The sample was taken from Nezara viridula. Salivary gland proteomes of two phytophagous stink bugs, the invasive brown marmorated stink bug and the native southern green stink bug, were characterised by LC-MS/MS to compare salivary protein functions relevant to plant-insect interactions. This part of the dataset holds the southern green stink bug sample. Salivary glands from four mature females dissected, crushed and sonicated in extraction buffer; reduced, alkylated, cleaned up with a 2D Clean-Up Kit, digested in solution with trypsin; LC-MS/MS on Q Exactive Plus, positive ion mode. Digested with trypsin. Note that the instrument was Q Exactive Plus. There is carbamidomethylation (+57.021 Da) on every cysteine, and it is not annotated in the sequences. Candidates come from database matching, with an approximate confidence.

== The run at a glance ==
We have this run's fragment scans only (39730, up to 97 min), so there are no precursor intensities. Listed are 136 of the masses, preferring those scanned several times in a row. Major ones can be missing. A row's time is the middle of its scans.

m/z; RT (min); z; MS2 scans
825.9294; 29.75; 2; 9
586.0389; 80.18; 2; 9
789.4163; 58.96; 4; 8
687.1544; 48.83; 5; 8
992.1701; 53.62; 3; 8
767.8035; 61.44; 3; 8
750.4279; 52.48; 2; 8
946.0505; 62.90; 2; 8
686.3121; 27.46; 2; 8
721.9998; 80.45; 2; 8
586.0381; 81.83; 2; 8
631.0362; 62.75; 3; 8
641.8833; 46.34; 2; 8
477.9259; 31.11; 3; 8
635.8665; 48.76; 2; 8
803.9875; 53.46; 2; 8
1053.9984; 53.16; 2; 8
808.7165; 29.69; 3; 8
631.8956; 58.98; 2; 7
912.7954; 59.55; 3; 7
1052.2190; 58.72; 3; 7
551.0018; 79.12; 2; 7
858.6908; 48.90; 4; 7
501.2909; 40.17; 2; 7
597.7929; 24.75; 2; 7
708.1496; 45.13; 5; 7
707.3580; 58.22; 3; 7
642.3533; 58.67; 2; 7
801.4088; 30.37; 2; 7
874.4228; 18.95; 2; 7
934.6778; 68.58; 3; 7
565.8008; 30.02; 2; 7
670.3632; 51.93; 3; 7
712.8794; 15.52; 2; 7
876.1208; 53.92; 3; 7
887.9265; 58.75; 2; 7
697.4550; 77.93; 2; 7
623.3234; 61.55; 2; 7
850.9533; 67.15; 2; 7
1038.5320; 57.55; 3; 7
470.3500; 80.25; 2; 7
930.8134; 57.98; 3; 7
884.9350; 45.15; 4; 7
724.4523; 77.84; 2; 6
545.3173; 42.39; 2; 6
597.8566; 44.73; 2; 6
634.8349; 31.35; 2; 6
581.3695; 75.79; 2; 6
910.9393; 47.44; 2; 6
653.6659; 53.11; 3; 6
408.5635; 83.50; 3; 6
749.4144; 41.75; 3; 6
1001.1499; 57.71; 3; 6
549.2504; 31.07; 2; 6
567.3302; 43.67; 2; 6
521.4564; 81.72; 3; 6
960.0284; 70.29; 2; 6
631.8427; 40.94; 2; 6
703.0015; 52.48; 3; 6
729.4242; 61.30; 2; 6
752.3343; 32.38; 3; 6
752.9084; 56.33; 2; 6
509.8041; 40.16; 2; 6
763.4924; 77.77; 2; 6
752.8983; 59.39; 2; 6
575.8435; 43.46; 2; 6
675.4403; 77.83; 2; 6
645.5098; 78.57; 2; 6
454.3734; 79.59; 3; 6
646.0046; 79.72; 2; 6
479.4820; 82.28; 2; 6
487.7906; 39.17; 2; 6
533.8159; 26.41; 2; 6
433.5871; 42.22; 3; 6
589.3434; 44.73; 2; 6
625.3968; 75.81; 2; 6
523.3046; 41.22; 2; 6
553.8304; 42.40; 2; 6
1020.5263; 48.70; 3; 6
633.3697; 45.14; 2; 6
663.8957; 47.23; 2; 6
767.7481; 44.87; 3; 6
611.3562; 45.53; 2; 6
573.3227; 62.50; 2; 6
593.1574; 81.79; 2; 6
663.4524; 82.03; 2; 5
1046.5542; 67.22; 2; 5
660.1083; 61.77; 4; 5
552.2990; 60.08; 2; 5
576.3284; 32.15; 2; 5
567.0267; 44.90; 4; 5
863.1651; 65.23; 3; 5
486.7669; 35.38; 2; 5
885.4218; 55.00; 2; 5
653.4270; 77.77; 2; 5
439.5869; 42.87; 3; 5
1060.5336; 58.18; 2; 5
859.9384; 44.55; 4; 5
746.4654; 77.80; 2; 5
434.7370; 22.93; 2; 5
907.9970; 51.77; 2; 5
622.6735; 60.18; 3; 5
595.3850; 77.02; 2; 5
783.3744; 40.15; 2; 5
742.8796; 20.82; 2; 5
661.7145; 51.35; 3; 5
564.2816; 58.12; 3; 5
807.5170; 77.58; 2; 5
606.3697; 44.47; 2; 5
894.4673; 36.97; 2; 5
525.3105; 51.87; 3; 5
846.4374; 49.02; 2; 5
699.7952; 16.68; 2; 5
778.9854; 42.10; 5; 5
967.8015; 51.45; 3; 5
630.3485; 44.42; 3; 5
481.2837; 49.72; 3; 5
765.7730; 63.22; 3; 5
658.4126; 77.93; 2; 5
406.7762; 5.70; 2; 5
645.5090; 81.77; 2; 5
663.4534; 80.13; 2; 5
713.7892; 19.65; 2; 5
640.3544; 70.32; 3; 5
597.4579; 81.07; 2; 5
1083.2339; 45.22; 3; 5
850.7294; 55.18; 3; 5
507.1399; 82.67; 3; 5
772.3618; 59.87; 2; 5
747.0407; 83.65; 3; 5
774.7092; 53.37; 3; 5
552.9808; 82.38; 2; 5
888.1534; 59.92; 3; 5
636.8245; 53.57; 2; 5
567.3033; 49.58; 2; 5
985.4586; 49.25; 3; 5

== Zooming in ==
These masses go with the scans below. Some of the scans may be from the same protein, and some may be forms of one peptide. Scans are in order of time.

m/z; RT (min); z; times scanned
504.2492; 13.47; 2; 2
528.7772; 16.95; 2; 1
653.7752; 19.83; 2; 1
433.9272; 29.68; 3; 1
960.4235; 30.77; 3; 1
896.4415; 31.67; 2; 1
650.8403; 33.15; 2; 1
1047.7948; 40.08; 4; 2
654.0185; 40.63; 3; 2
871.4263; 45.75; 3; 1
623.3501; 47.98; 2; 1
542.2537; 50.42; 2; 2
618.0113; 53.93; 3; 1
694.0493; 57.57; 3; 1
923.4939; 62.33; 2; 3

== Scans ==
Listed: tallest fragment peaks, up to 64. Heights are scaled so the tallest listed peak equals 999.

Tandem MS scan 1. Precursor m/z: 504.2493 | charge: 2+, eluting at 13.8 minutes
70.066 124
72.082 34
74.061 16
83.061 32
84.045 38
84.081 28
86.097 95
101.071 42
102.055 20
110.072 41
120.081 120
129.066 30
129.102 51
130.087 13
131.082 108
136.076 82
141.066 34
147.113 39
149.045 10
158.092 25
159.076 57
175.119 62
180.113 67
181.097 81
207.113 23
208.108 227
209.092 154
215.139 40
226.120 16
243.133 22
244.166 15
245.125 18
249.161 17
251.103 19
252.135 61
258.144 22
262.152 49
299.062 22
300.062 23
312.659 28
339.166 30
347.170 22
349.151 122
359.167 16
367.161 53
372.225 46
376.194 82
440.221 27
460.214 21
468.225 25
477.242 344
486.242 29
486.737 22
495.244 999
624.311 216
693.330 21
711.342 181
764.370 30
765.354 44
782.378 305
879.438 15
Peak labels: y1 at 175.119, y2 at 262.152, y3 at 376.194, y4 at 477.242, y5 at 624.311, y5^2 at 312.659, y6 at 711.342, y7 at 782.378, y8 at 879.438, y8^2 at 440.221, b2 at 226.120, y1-17 at 158.092, y2-17 at 245.125, y3-17 at 359.167, y4-17 at 460.214, y6-18 at 693.330, y6-18^2 at 347.170, y7-18 at 764.370, y7-17 at 765.354, b2-18 at 208.108, b2-17 at 209.092, b4-17 at 367.161, a1 at 101.071, prec-18^2 at 495.244, internal AS-28 at 131.082, internal AS-18 at 141.066, internal AS at 159.076, Imm-P at 70.066, Imm-T at 74.061, Imm-Q-17 at 84.045, Imm-F at 120.081
Best match: QPASFTNSR
Chance of being right: 0.99
Source protein: Protein CDV3 homolog (NEZAVI_LOCUS12300, A0A9P0MUC1)

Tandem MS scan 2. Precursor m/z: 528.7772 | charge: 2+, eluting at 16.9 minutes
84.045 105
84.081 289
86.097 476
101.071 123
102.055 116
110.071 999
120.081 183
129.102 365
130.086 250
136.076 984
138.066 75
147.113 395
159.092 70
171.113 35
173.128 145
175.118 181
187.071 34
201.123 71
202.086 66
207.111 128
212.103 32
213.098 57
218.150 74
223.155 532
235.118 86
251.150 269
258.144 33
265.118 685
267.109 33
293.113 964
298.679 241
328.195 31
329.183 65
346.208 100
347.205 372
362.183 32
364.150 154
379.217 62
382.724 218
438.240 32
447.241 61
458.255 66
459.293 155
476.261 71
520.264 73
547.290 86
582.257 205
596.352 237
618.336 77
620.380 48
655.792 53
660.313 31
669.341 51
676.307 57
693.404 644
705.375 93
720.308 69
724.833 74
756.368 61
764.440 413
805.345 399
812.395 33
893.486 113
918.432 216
Peak labels: y1 at 147.113, y2 at 218.150, y3 at 346.208, y4 at 459.293, y5 at 596.352, y5^2 at 298.679, y6 at 693.404, y6^2 at 347.205, y7 at 764.440, y7^2 at 382.724, y8 at 893.486, y8^2 at 447.241, b2 at 293.113, b3 at 364.150, y1-18 at 129.102, y1-17 at 130.086, y2-17 at 201.123, y3-18 at 328.195, y3-17 at 329.183, y8-18^2 at 438.240, a2 at 265.118, prec-17^2 at 520.264, internal HL-28 at 223.155, internal PH at 235.118, internal HL at 251.150, internal PHLQ at 476.261, Imm-E-18 at 84.045, Imm-K-17 at 84.081, Imm-L/I at 86.097, Imm-Q at 101.071, Imm-E at 102.055, Imm-H at 110.071, Imm-Y at 136.076
Best match: YEAPHLQAK
Chance of being right: 0.99
Source protein: Protein CDV3 homolog (NEZAVI_LOCUS12300, A0A9P0MUC1)

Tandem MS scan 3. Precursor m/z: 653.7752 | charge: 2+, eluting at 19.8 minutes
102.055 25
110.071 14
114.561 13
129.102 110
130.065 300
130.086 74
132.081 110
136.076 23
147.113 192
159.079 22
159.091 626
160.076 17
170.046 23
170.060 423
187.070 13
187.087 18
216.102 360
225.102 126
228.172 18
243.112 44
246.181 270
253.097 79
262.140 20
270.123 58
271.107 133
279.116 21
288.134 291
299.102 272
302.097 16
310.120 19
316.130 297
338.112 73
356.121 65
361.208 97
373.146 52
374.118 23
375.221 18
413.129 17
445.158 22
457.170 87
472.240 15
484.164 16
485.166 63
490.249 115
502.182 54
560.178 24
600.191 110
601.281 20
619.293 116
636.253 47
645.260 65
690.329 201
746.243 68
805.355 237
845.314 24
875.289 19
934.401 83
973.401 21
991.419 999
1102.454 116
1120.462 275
Peak labels: y1 at 147.113, y2 at 246.181, y3 at 361.208, y4 at 490.249, y5 at 619.293, y6 at 690.329, y7 at 805.355, y8 at 934.401, y9 at 991.419, y10 at 1120.462, b2 at 316.130, b3 at 373.146, y1-18 at 129.102, y1-17 at 130.086, y2-18 at 228.172, y4-18 at 472.240, y5-18 at 601.281, y9-18 at 973.401, y10-18 at 1102.454, a2 at 288.134, prec-17^2 at 645.260, internal EG at 187.070, internal GED at 302.097, internal EED at 374.118, internal EDAE at 445.158, Imm-E at 102.055, Imm-W at 159.091
Best match: WEGEDAEEDVK
Chance of being right: 0.99
Source protein: EIF3j (NEZAVI_LOCUS10841, A0A9P0MRF3)

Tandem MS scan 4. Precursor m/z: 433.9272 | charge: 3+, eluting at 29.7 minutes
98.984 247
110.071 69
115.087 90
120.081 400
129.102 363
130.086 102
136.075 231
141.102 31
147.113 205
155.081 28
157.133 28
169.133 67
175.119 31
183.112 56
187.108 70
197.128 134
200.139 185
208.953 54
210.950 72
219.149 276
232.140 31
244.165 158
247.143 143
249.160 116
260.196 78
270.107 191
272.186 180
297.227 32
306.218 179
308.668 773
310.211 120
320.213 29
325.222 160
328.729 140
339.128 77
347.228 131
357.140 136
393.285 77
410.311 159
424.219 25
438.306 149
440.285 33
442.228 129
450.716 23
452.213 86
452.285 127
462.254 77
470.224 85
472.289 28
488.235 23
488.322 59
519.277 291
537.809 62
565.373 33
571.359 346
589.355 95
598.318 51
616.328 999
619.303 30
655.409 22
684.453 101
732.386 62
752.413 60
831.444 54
Peak labels: y1 at 147.113, y2 at 260.196, y3 at 347.228, y4 at 462.254, y5 at 519.277, y6 at 616.328, y6^2 at 308.668, b2 at 247.143, b4 at 472.289, b5 at 571.359, y1-18 at 129.102, y1-17 at 130.086, y6-18 at 598.318, a2 at 219.149, internal PG at 155.081, internal PV-28 at 169.133, internal PV at 197.128, internal PGD at 270.107, internal PVL at 310.211, internal VKP at 325.222, internal PGDS at 357.140, internal KPVL at 438.306, internal PGDSL at 470.224, Imm-F at 120.081
Best match: FVKPVLPGDSLK
Chance of being right: 0.99
Source protein: Peroxisomal multifunctional enzyme type 2 (NEZAVI_LOCUS13019, A0A9P0MRM3)

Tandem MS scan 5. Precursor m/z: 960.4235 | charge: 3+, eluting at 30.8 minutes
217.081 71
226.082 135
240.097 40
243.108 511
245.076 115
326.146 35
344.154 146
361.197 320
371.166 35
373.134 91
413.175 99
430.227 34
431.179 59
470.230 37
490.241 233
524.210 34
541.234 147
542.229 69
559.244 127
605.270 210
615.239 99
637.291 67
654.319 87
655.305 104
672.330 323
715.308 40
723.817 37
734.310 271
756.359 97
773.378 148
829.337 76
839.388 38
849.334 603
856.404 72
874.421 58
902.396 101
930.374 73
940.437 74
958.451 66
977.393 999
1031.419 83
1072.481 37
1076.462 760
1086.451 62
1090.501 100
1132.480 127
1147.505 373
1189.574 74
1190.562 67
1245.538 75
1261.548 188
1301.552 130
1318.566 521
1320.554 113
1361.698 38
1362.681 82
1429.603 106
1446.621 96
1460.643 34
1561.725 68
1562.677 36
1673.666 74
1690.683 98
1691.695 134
Peak labels: y2 at 361.197, y3 at 490.241, y4 at 605.270, y5 at 734.310, y6 at 849.334, y7 at 977.393, y8 at 1076.462, y9 at 1147.505, y10 at 1261.548, y11 at 1318.566, y12 at 1446.621, y12^2 at 723.817, y14 at 1690.683, b2 at 243.108, b3 at 344.154, b5 at 559.244, b6 at 672.330, b7 at 773.378, b8 at 874.421, b10 at 1090.501, b11 at 1189.574, y11-17 at 1301.552, y12-17 at 1429.603, y12-17^2 at 715.308, y14-17 at 1673.666, b2-17 at 226.082, b3-18 at 326.146, b4-18 at 413.175, b5-18 at 541.234, b6-18 at 654.319, b6-17 at 655.305, b7-17 at 756.359, b8-18 at 856.404, b9-17 at 958.451, b10-18 at 1072.481, internal TD at 217.081, internal DE at 245.076, internal QGNA at 371.166, internal DEQ at 373.134, internal TSQL at 430.227, internal TDVD at 431.179, y14 M+1 at 1691.695
Best match: NQTSQLTTTDVDEQGNAVQDEDEWR
Chance of being right: 0.99
Source protein: Protein CDV3 homolog (NEZAVI_LOCUS12300, A0A9P0MUC1)

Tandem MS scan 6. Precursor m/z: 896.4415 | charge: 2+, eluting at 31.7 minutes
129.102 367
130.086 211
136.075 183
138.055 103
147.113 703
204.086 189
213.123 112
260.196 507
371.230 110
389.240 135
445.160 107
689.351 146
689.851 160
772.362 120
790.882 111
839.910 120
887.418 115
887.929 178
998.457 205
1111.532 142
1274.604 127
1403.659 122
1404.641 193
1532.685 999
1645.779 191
Peak labels: y1 at 147.113, y2 at 260.196, y3 at 389.240, y11^2 at 689.351, y14^2 at 839.910, b2 at 213.123, b7 at 772.362, b9 at 998.457, b10 at 1111.532, b11 at 1274.604, b12 at 1403.659, b13 at 1532.685, b14 at 1645.779, y1-18 at 129.102, y1-17 at 130.086, y3-18 at 371.230, prec-17^2 at 887.929, Imm-Y at 136.075, y11^2 M+1 at 689.851
Best match: [+42.0106]-AVSDSNRPELYEEIK
Chance of being right: 0.99
Source protein: Vacuolar protein sorting-associated protein 28 homolog (NEZAVI_LOCUS13328, A0A9P0HNN1)

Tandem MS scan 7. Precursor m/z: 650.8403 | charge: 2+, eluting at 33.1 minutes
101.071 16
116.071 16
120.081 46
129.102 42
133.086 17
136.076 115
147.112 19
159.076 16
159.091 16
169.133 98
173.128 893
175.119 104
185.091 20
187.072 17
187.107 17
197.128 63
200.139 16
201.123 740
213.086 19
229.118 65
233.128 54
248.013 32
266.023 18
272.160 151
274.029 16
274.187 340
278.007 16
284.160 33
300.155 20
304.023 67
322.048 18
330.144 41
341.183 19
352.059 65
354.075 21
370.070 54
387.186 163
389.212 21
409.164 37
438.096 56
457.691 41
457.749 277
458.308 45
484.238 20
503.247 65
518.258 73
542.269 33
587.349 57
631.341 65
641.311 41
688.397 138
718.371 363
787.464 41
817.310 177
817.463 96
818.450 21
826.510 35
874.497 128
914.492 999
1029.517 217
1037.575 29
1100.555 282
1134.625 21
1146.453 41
Peak labels: y1 at 175.119, y2 at 274.187, y3 at 389.212, y4 at 518.258, y5 at 631.341, y6 at 718.371, y8 at 914.492, y8^2 at 457.749, y9 at 1029.517, y10 at 1100.555, b2 at 201.123, b3 at 272.160, b4 at 387.186, b5 at 484.238, y10-17^2 at 542.269, a2 at 173.128, internal AD-28 at 159.076, internal PV-28 at 169.133, internal DP-28 at 185.091, internal AD at 187.072, internal VS at 187.107, internal PV at 197.128, internal DP at 213.086, internal PVS at 284.160, internal LAD at 300.155, internal PVSIED at 641.311
Best match: SLADPVSIEDVR
Chance of being right: 0.99
Source protein: Peroxisomal multifunctional enzyme type 2 (NEZAVI_LOCUS13019, A0A9P0MRM3)

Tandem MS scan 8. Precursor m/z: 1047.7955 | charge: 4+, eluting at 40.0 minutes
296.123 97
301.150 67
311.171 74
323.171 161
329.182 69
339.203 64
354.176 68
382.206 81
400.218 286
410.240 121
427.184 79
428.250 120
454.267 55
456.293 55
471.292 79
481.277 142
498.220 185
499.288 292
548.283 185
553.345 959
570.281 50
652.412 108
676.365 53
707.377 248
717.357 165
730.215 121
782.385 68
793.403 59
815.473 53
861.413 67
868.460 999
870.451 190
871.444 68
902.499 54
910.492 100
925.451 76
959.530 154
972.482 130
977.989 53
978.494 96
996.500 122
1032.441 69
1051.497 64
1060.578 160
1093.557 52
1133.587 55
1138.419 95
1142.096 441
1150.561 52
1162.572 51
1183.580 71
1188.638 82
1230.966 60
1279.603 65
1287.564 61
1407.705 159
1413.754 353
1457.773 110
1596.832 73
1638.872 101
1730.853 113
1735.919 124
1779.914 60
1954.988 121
Peak labels: y4 at 456.293, y5 at 553.345, y6 at 652.412, y7 at 815.473, y9 at 959.530, y10 at 1060.578, y11 at 1188.638, y13 at 1413.754, y13^2 at 707.377, y15 at 1638.872, y16 at 1735.919, y16^2 at 868.460, y21^2 at 1142.096, y29^2 at 1596.832, b5 at 428.250, b6 at 499.288, b11 at 996.500, b12 at 1093.557, y21-17^2 at 1133.587, b4-18 at 339.203, b5-18 at 410.240, b6-18 at 481.277, b11-18 at 978.494, a6 at 471.292, internal ASAA at 301.150, internal AAPA at 311.171, internal PPQ at 323.171, internal VASA at 329.182, internal PQQ at 354.176, internal PAEE at 427.184, internal VEKP at 454.267, internal PAEEA at 498.220, internal PPPQQ at 548.283
Best match: VVASAAPAEEAPVVEEVEKPPPQQPPQPQQTGSYVPPALR
Chance of being right: 0.90
Source protein: Protein CDV3 homolog (NEZAVI_LOCUS12300, A0A9P0MUC1)

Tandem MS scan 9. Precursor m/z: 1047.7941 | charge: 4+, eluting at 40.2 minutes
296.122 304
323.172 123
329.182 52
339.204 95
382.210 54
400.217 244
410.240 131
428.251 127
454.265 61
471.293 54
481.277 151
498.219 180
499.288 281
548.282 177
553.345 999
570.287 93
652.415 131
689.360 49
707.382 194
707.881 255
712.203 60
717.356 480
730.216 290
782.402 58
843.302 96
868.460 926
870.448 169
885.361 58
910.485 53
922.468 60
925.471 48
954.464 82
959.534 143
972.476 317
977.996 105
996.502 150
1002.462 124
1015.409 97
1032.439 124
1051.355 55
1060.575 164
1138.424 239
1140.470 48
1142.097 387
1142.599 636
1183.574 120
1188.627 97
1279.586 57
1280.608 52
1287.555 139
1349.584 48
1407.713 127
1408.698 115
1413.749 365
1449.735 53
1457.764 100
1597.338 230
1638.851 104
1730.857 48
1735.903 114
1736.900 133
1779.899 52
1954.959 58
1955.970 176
Same precursor as scan 8 and at about the same time. Shared peaks include that scan's y10, y11, y13, y13^2, y15, y16, y16^2 and y21^2.
Peak labels: y5 at 553.345, y6 at 652.415, y9 at 959.534, y10 at 1060.575, y11 at 1188.627, y13 at 1413.749, y13^2 at 707.382, y15 at 1638.851, y16 at 1735.903, y16^2 at 868.460, y21^2 at 1142.097, b5 at 428.251, b6 at 499.288, b10 at 925.471, b11 at 996.502, b4-18 at 339.204, b5-18 at 410.240, b6-18 at 481.277, a6 at 471.293, internal PPQ at 323.172, internal VASA at 329.182, internal VEKP at 454.265, internal PAEEA at 498.219, internal PPPQQ at 548.282, y13^2 M+1 at 707.881, y21^2 M+1 at 1142.599, y16 M+1 at 1736.900
Best match: VVASAAPAEEAPVVEEVEKPPPQQPPQPQQTGSYVPPALR
Chance of being right: 0.90
Source protein: Protein CDV3 homolog (NEZAVI_LOCUS12300, A0A9P0MUC1)

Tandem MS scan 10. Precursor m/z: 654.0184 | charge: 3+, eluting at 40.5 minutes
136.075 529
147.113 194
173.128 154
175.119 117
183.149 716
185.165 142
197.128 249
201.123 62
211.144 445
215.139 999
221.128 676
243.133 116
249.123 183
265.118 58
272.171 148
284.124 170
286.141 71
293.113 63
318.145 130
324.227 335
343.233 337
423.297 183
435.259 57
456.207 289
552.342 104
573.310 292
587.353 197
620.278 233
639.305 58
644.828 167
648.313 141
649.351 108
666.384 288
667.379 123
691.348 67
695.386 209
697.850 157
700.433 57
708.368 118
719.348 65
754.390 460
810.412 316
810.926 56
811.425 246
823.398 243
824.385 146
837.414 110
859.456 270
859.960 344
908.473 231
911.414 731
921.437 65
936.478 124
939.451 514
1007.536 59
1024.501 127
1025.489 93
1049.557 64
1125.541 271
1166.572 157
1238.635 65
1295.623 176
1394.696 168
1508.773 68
Peak labels: y1 at 147.113, y3 at 343.233, y6 at 695.386, y7 at 810.412, y8 at 939.451, y10 at 1166.572, y11 at 1295.623, y11^2 at 648.313, y12 at 1394.696, y12^2 at 697.850, y13^2 at 754.390, y14^2 at 810.926, y15^2 at 859.456, y15^3 at 573.310, b2 at 243.133, y8-18 at 921.437, y11-18^2 at 639.305, b4-18 at 435.259, a2 at 215.139, internal IPI at 324.227, internal PILV at 423.297, internal PILVE at 552.342, internal PILVEN at 666.384, y15^2 M+1 at 859.960
Best match: EIPILVENIEDSQHPVK
Chance of being right: 0.99
Source protein: Plexin domain-containing protein 2 (NEZAVI_LOCUS5117, A0A9P0H4H3)
Likely co-fragmented peptide: TFSIGDTITLPCEVHNR (3+), giving y1 at 175.119, b2 at 249.123, y7 at 911.414, y8 at 1024.501, y9 at 1125.541, y10 at 1238.635

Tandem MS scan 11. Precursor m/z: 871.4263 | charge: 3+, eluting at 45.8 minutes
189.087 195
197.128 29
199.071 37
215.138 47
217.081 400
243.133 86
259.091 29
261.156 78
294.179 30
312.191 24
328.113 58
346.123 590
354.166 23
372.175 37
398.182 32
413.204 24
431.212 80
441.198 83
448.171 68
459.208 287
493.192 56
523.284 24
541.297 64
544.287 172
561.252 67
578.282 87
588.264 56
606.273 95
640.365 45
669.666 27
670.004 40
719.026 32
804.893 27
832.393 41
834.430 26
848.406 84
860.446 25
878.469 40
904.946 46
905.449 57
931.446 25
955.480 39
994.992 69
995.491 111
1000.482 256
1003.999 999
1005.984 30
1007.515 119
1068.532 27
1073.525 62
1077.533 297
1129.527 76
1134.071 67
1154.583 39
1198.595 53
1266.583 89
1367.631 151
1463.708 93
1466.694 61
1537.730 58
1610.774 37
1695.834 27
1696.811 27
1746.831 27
Peak labels: y2 at 261.156, y4 at 544.287, y7 at 832.393, y9 at 1000.482, y10 at 1129.527, y11 at 1266.583, y12 at 1367.631, y13 at 1466.694, y14 at 1537.730, y15^2 at 804.893, y16^2 at 848.406, y17^2 at 904.946, y18^2 at 955.480, y19^2 at 1003.999, y20^2 at 1077.533, y21^2 at 1134.071, y22^2 at 1198.595, b2 at 217.081, b3 at 346.123, b4 at 459.208, b5 at 606.273, y19-18^2 at 994.992, y19-17^2 at 995.491, y20-18^2 at 1068.532, b2-18 at 199.071, b3-18 at 328.113, b4-18 at 441.198, b5-18 at 588.264, a2 at 189.087, a4 at 431.212, a5 at 578.282, internal TL-18 at 197.128, internal TL at 215.138, internal EL at 243.133, internal EE at 259.091, internal PTL-18 at 294.179, internal PTL at 312.191, internal EEL-18 at 354.166, internal EEL at 372.175, internal NPW at 398.182, internal PTLSAA at 541.297, y17^2 M+1 at 905.449
Best match: SEELFPTLSAAVTHEPASSNPWNK
Chance of being right: 0.99
Source protein: Protein CDV3 homolog (NEZAVI_LOCUS12300, A0A9P0MUC1)

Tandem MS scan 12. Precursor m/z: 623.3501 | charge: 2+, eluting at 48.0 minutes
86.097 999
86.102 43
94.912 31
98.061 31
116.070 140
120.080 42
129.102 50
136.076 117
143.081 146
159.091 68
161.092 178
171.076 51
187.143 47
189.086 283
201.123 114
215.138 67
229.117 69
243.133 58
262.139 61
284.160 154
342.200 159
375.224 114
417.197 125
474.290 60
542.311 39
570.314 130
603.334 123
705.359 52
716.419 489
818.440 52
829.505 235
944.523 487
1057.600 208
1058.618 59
Peak labels: y2 at 262.139, y3 at 375.224, y4 at 474.290, y5 at 603.334, y6 at 716.419, y7 at 829.505, y8 at 944.523, y9 at 1057.600, b2 at 189.086, b4 at 417.197, y1-18 at 129.102, b2-18 at 171.076, b3-18 at 284.160, a2 at 161.092, internal TI-28 at 187.143, internal ID-28 at 201.123, internal TI at 215.138, internal ID at 229.117, internal IE at 243.133, internal IDI at 342.200, Imm-L/I at 86.097
Best match: STIDIIEVLDK
Chance of being right: 0.99
Source protein: Peroxisomal multifunctional enzyme type 2 (NEZAVI_LOCUS13019, A0A9P0MRM3)

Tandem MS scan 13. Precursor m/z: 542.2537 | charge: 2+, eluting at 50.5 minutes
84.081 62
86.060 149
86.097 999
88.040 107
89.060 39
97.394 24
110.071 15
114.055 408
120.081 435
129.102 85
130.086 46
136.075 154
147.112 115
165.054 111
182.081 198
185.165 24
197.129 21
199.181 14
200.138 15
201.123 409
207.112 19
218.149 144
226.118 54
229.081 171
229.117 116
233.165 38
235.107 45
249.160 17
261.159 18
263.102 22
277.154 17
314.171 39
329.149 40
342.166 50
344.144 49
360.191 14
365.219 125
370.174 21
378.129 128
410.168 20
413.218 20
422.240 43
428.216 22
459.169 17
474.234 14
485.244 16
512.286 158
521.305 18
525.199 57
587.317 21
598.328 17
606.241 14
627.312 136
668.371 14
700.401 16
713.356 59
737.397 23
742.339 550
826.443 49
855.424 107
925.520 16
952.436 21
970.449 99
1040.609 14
Peak labels: y1 at 147.112, y2 at 218.149, y3 at 365.219, y4 at 512.286, y5 at 627.312, y6 at 742.339, y7 at 855.424, y7^2 at 428.216, y8 at 970.449, b1 at 114.055, b2 at 229.081, b3 at 342.166, y1-18 at 129.102, y1-17 at 130.086, y2-18 at 200.138, y2-17 at 201.123, y8-18 at 952.436, a1 at 86.060, a3 at 314.171, internal DL at 229.117, internal DF-28 at 235.107, internal DF at 263.102, internal DLD at 344.144, internal DDF at 378.129, internal DFF at 410.168, internal DLDD at 459.169, internal DDFF at 525.199, Imm-K-17 at 84.081, Imm-L/I at 86.097, Imm-D at 88.040, Imm-F at 120.081
Best match: [+42.0106]-ADLDDFFAK
Chance of being right: 0.99
Source protein: Protein CDV3 homolog (NEZAVI_LOCUS12300, A0A9P0MUC1)

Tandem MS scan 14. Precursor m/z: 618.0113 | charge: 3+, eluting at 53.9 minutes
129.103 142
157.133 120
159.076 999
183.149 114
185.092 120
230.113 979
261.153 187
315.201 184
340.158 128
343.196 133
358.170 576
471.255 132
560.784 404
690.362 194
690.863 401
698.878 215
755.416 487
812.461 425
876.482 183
Peak labels: y2 at 261.153, y12^2 at 698.878, y13^2 at 755.416, b2 at 159.076, b3 at 230.113, b4 at 343.196, y1-18 at 129.103, y12-17^2 at 690.362, a4 at 315.201
Best match: TGAIIQELTHEIATLNK
Chance of being right: 0.90
Source protein: 5'-nucleotidase domain-containing protein 3 (NEZAVI_LOCUS14209, A0A9P0HRS0)

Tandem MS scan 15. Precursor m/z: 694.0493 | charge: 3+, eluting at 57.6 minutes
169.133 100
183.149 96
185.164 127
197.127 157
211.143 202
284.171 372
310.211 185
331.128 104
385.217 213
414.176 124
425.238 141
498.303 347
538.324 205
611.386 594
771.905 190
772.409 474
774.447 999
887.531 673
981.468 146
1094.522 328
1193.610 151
Peak labels: y2 at 284.171, y3 at 385.217, y4 at 498.303, y5 at 611.386, y6 at 774.447, y7 at 887.531, y13^2 at 771.905, b2 at 211.143, b3 at 310.211, b5 at 538.324, b10 at 1094.522, b11 at 1193.610, a2 at 183.149, internal PV-28 at 169.133, internal PV at 197.127, internal PVID at 425.238
Best match: LPVIDPETDNVLYILTHK
Chance of being right: 0.99
Source protein: CBS domain-containing protein (NEZAVI_LOCUS5685, A0A9P0EF92)

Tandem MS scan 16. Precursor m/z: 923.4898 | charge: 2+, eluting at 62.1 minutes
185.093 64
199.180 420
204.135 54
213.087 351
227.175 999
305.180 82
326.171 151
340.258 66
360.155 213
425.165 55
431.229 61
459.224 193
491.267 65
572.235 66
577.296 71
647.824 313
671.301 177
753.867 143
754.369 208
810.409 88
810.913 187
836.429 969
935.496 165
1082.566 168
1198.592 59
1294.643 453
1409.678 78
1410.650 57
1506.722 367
Peak labels: y2 at 204.135, y3 at 305.180, y4 at 491.267, y7 at 836.429, y8 at 935.496, y9 at 1082.566, y11 at 1294.643, y11^2 at 647.824, y12 at 1409.678, y13 at 1506.722, y13^2 at 753.867, y14^2 at 810.409, b2 at 227.175, b3 at 340.258, a2 at 199.180, internal PD-28 at 185.093, internal PD at 213.087, internal LPD at 326.171, internal PDF at 360.155, internal PDPD at 425.165, internal PDFV at 459.224, internal PDPDF at 572.235, internal PDPDFV at 671.301, y13^2 M+1 at 754.369
Best match: LLLPDPDFVPTFWTGK
Chance of being right: 0.99
Source protein: NADH dehydrogenase [ubiquinone] 1 subunit C2 (NEZAVI_LOCUS15555, A0A9P0MUS7)

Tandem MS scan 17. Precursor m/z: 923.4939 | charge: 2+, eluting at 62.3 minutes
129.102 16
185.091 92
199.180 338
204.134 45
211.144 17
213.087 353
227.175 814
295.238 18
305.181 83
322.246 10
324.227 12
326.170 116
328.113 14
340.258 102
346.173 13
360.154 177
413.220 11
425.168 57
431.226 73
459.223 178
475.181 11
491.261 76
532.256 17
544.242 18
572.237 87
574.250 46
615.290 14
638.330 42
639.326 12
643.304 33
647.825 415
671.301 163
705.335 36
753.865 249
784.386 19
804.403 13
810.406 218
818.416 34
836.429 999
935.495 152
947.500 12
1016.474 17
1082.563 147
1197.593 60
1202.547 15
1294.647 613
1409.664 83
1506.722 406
The same precursor as scan 16 and at about the same time. Shared peaks include that scan's y8, y9, y11, y11^2, y12, y13, y13^2 and y14^2.
Peak labels: y2 at 204.134, y3 at 305.181, y4 at 491.261, y5 at 638.330, y7 at 836.429, y8 at 935.495, y9 at 1082.563, y10 at 1197.593, y11 at 1294.647, y11^2 at 647.825, y12 at 1409.664, y12^2 at 705.335, y13 at 1506.722, y13^2 at 753.865, y14^2 at 810.406, b2 at 227.175, b3 at 340.258, y1-18 at 129.102, y7-18 at 818.416, b3-18 at 322.246, a2 at 199.180, internal PD-28 at 185.091, internal LP at 211.144, internal PD at 213.087, internal LLP at 324.227, internal LPD at 326.170, internal DPD at 328.113, internal PTF at 346.173, internal PDF at 360.154, internal PDPD at 425.168, internal PDFV at 459.223, internal DPDF at 475.181, internal PTFW at 532.256, internal PDPDF at 572.237, internal PDPDFV at 671.301
Best match: LLLPDPDFVPTFWTGK
Chance of being right: 0.99
Source protein: NADH dehydrogenase [ubiquinone] 1 subunit C2 (NEZAVI_LOCUS15555, A0A9P0MUS7)

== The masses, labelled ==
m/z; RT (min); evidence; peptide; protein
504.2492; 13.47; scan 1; QPASFTNSR; Protein CDV3 homolog (A0A9P0MUC1)
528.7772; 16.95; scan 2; YEAPHLQAK; Protein CDV3 homolog (A0A9P0MUC1)
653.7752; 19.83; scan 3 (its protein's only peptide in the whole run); WEGEDAEEDVK; EIF3j (A0A9P0MRF3) (rests on one peptide)
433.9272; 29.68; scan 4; FVKPVLPGDSLK; Peroxisomal multifunctional enzyme type 2 (A0A9P0MRM3)
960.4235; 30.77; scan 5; NQTSQLTTTDVDEQGNAVQDEDEWR; Protein CDV3 homolog (A0A9P0MUC1)
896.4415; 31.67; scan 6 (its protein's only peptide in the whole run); [+42.0106]-AVSDSNRPELYEEIK; Vacuolar protein sorting-associated protein 28 homolog (A0A9P0HNN1) (rests on one peptide)
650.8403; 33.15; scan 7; SLADPVSIEDVR; Peroxisomal multifunctional enzyme type 2 (A0A9P0MRM3)
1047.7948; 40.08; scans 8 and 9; VVASAAPAEEAPVVEEVEKPPPQQPPQPQQTGSYVPPALR; Protein CDV3 homolog (A0A9P0MUC1)
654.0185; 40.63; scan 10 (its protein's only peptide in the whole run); EIPILVENIEDSQHPVK; Plexin domain-containing protein 2 (A0A9P0H4H3) (rests on one peptide)
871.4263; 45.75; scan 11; SEELFPTLSAAVTHEPASSNPWNK; Protein CDV3 homolog (A0A9P0MUC1)
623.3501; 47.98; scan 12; STIDIIEVLDK; Peroxisomal multifunctional enzyme type 2 (A0A9P0MRM3)
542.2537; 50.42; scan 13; [+42.0106]-ADLDDFFAK; Protein CDV3 homolog (A0A9P0MUC1)
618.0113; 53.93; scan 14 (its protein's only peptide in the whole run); TGAIIQELTHEIATLNK; 5'-nucleotidase domain-containing protein 3 (A0A9P0HRS0) (rests on one peptide)
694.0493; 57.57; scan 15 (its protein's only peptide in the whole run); LPVIDPETDNVLYILTHK; CBS domain-containing protein (A0A9P0EF92) (rests on one peptide)
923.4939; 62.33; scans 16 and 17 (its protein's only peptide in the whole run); LLLPDPDFVPTFWTGK; NADH dehydrogenase [ubiquinone] 1 subunit C2 (A0A9P0MUS7) (rests on one peptide)

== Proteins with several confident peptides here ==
- Scans 1, 2, 5, 8, 9, 11 and 13: 6 peptides of Protein CDV3 homolog (NEZAVI_LOCUS12300, A0A9P0MUC1). These scans cover residues 2-10, 46-70, 130-169, 175-183, 194-217 and 245-253 of its 269 residues.
- Scans 4, 7 and 12: 3 peptides of Peroxisomal multifunctional enzyme type 2 (NEZAVI_LOCUS13019, A0A9P0MRM3). These scans cover residues 257-268, 407-417 and 546-557 of its 716 residues.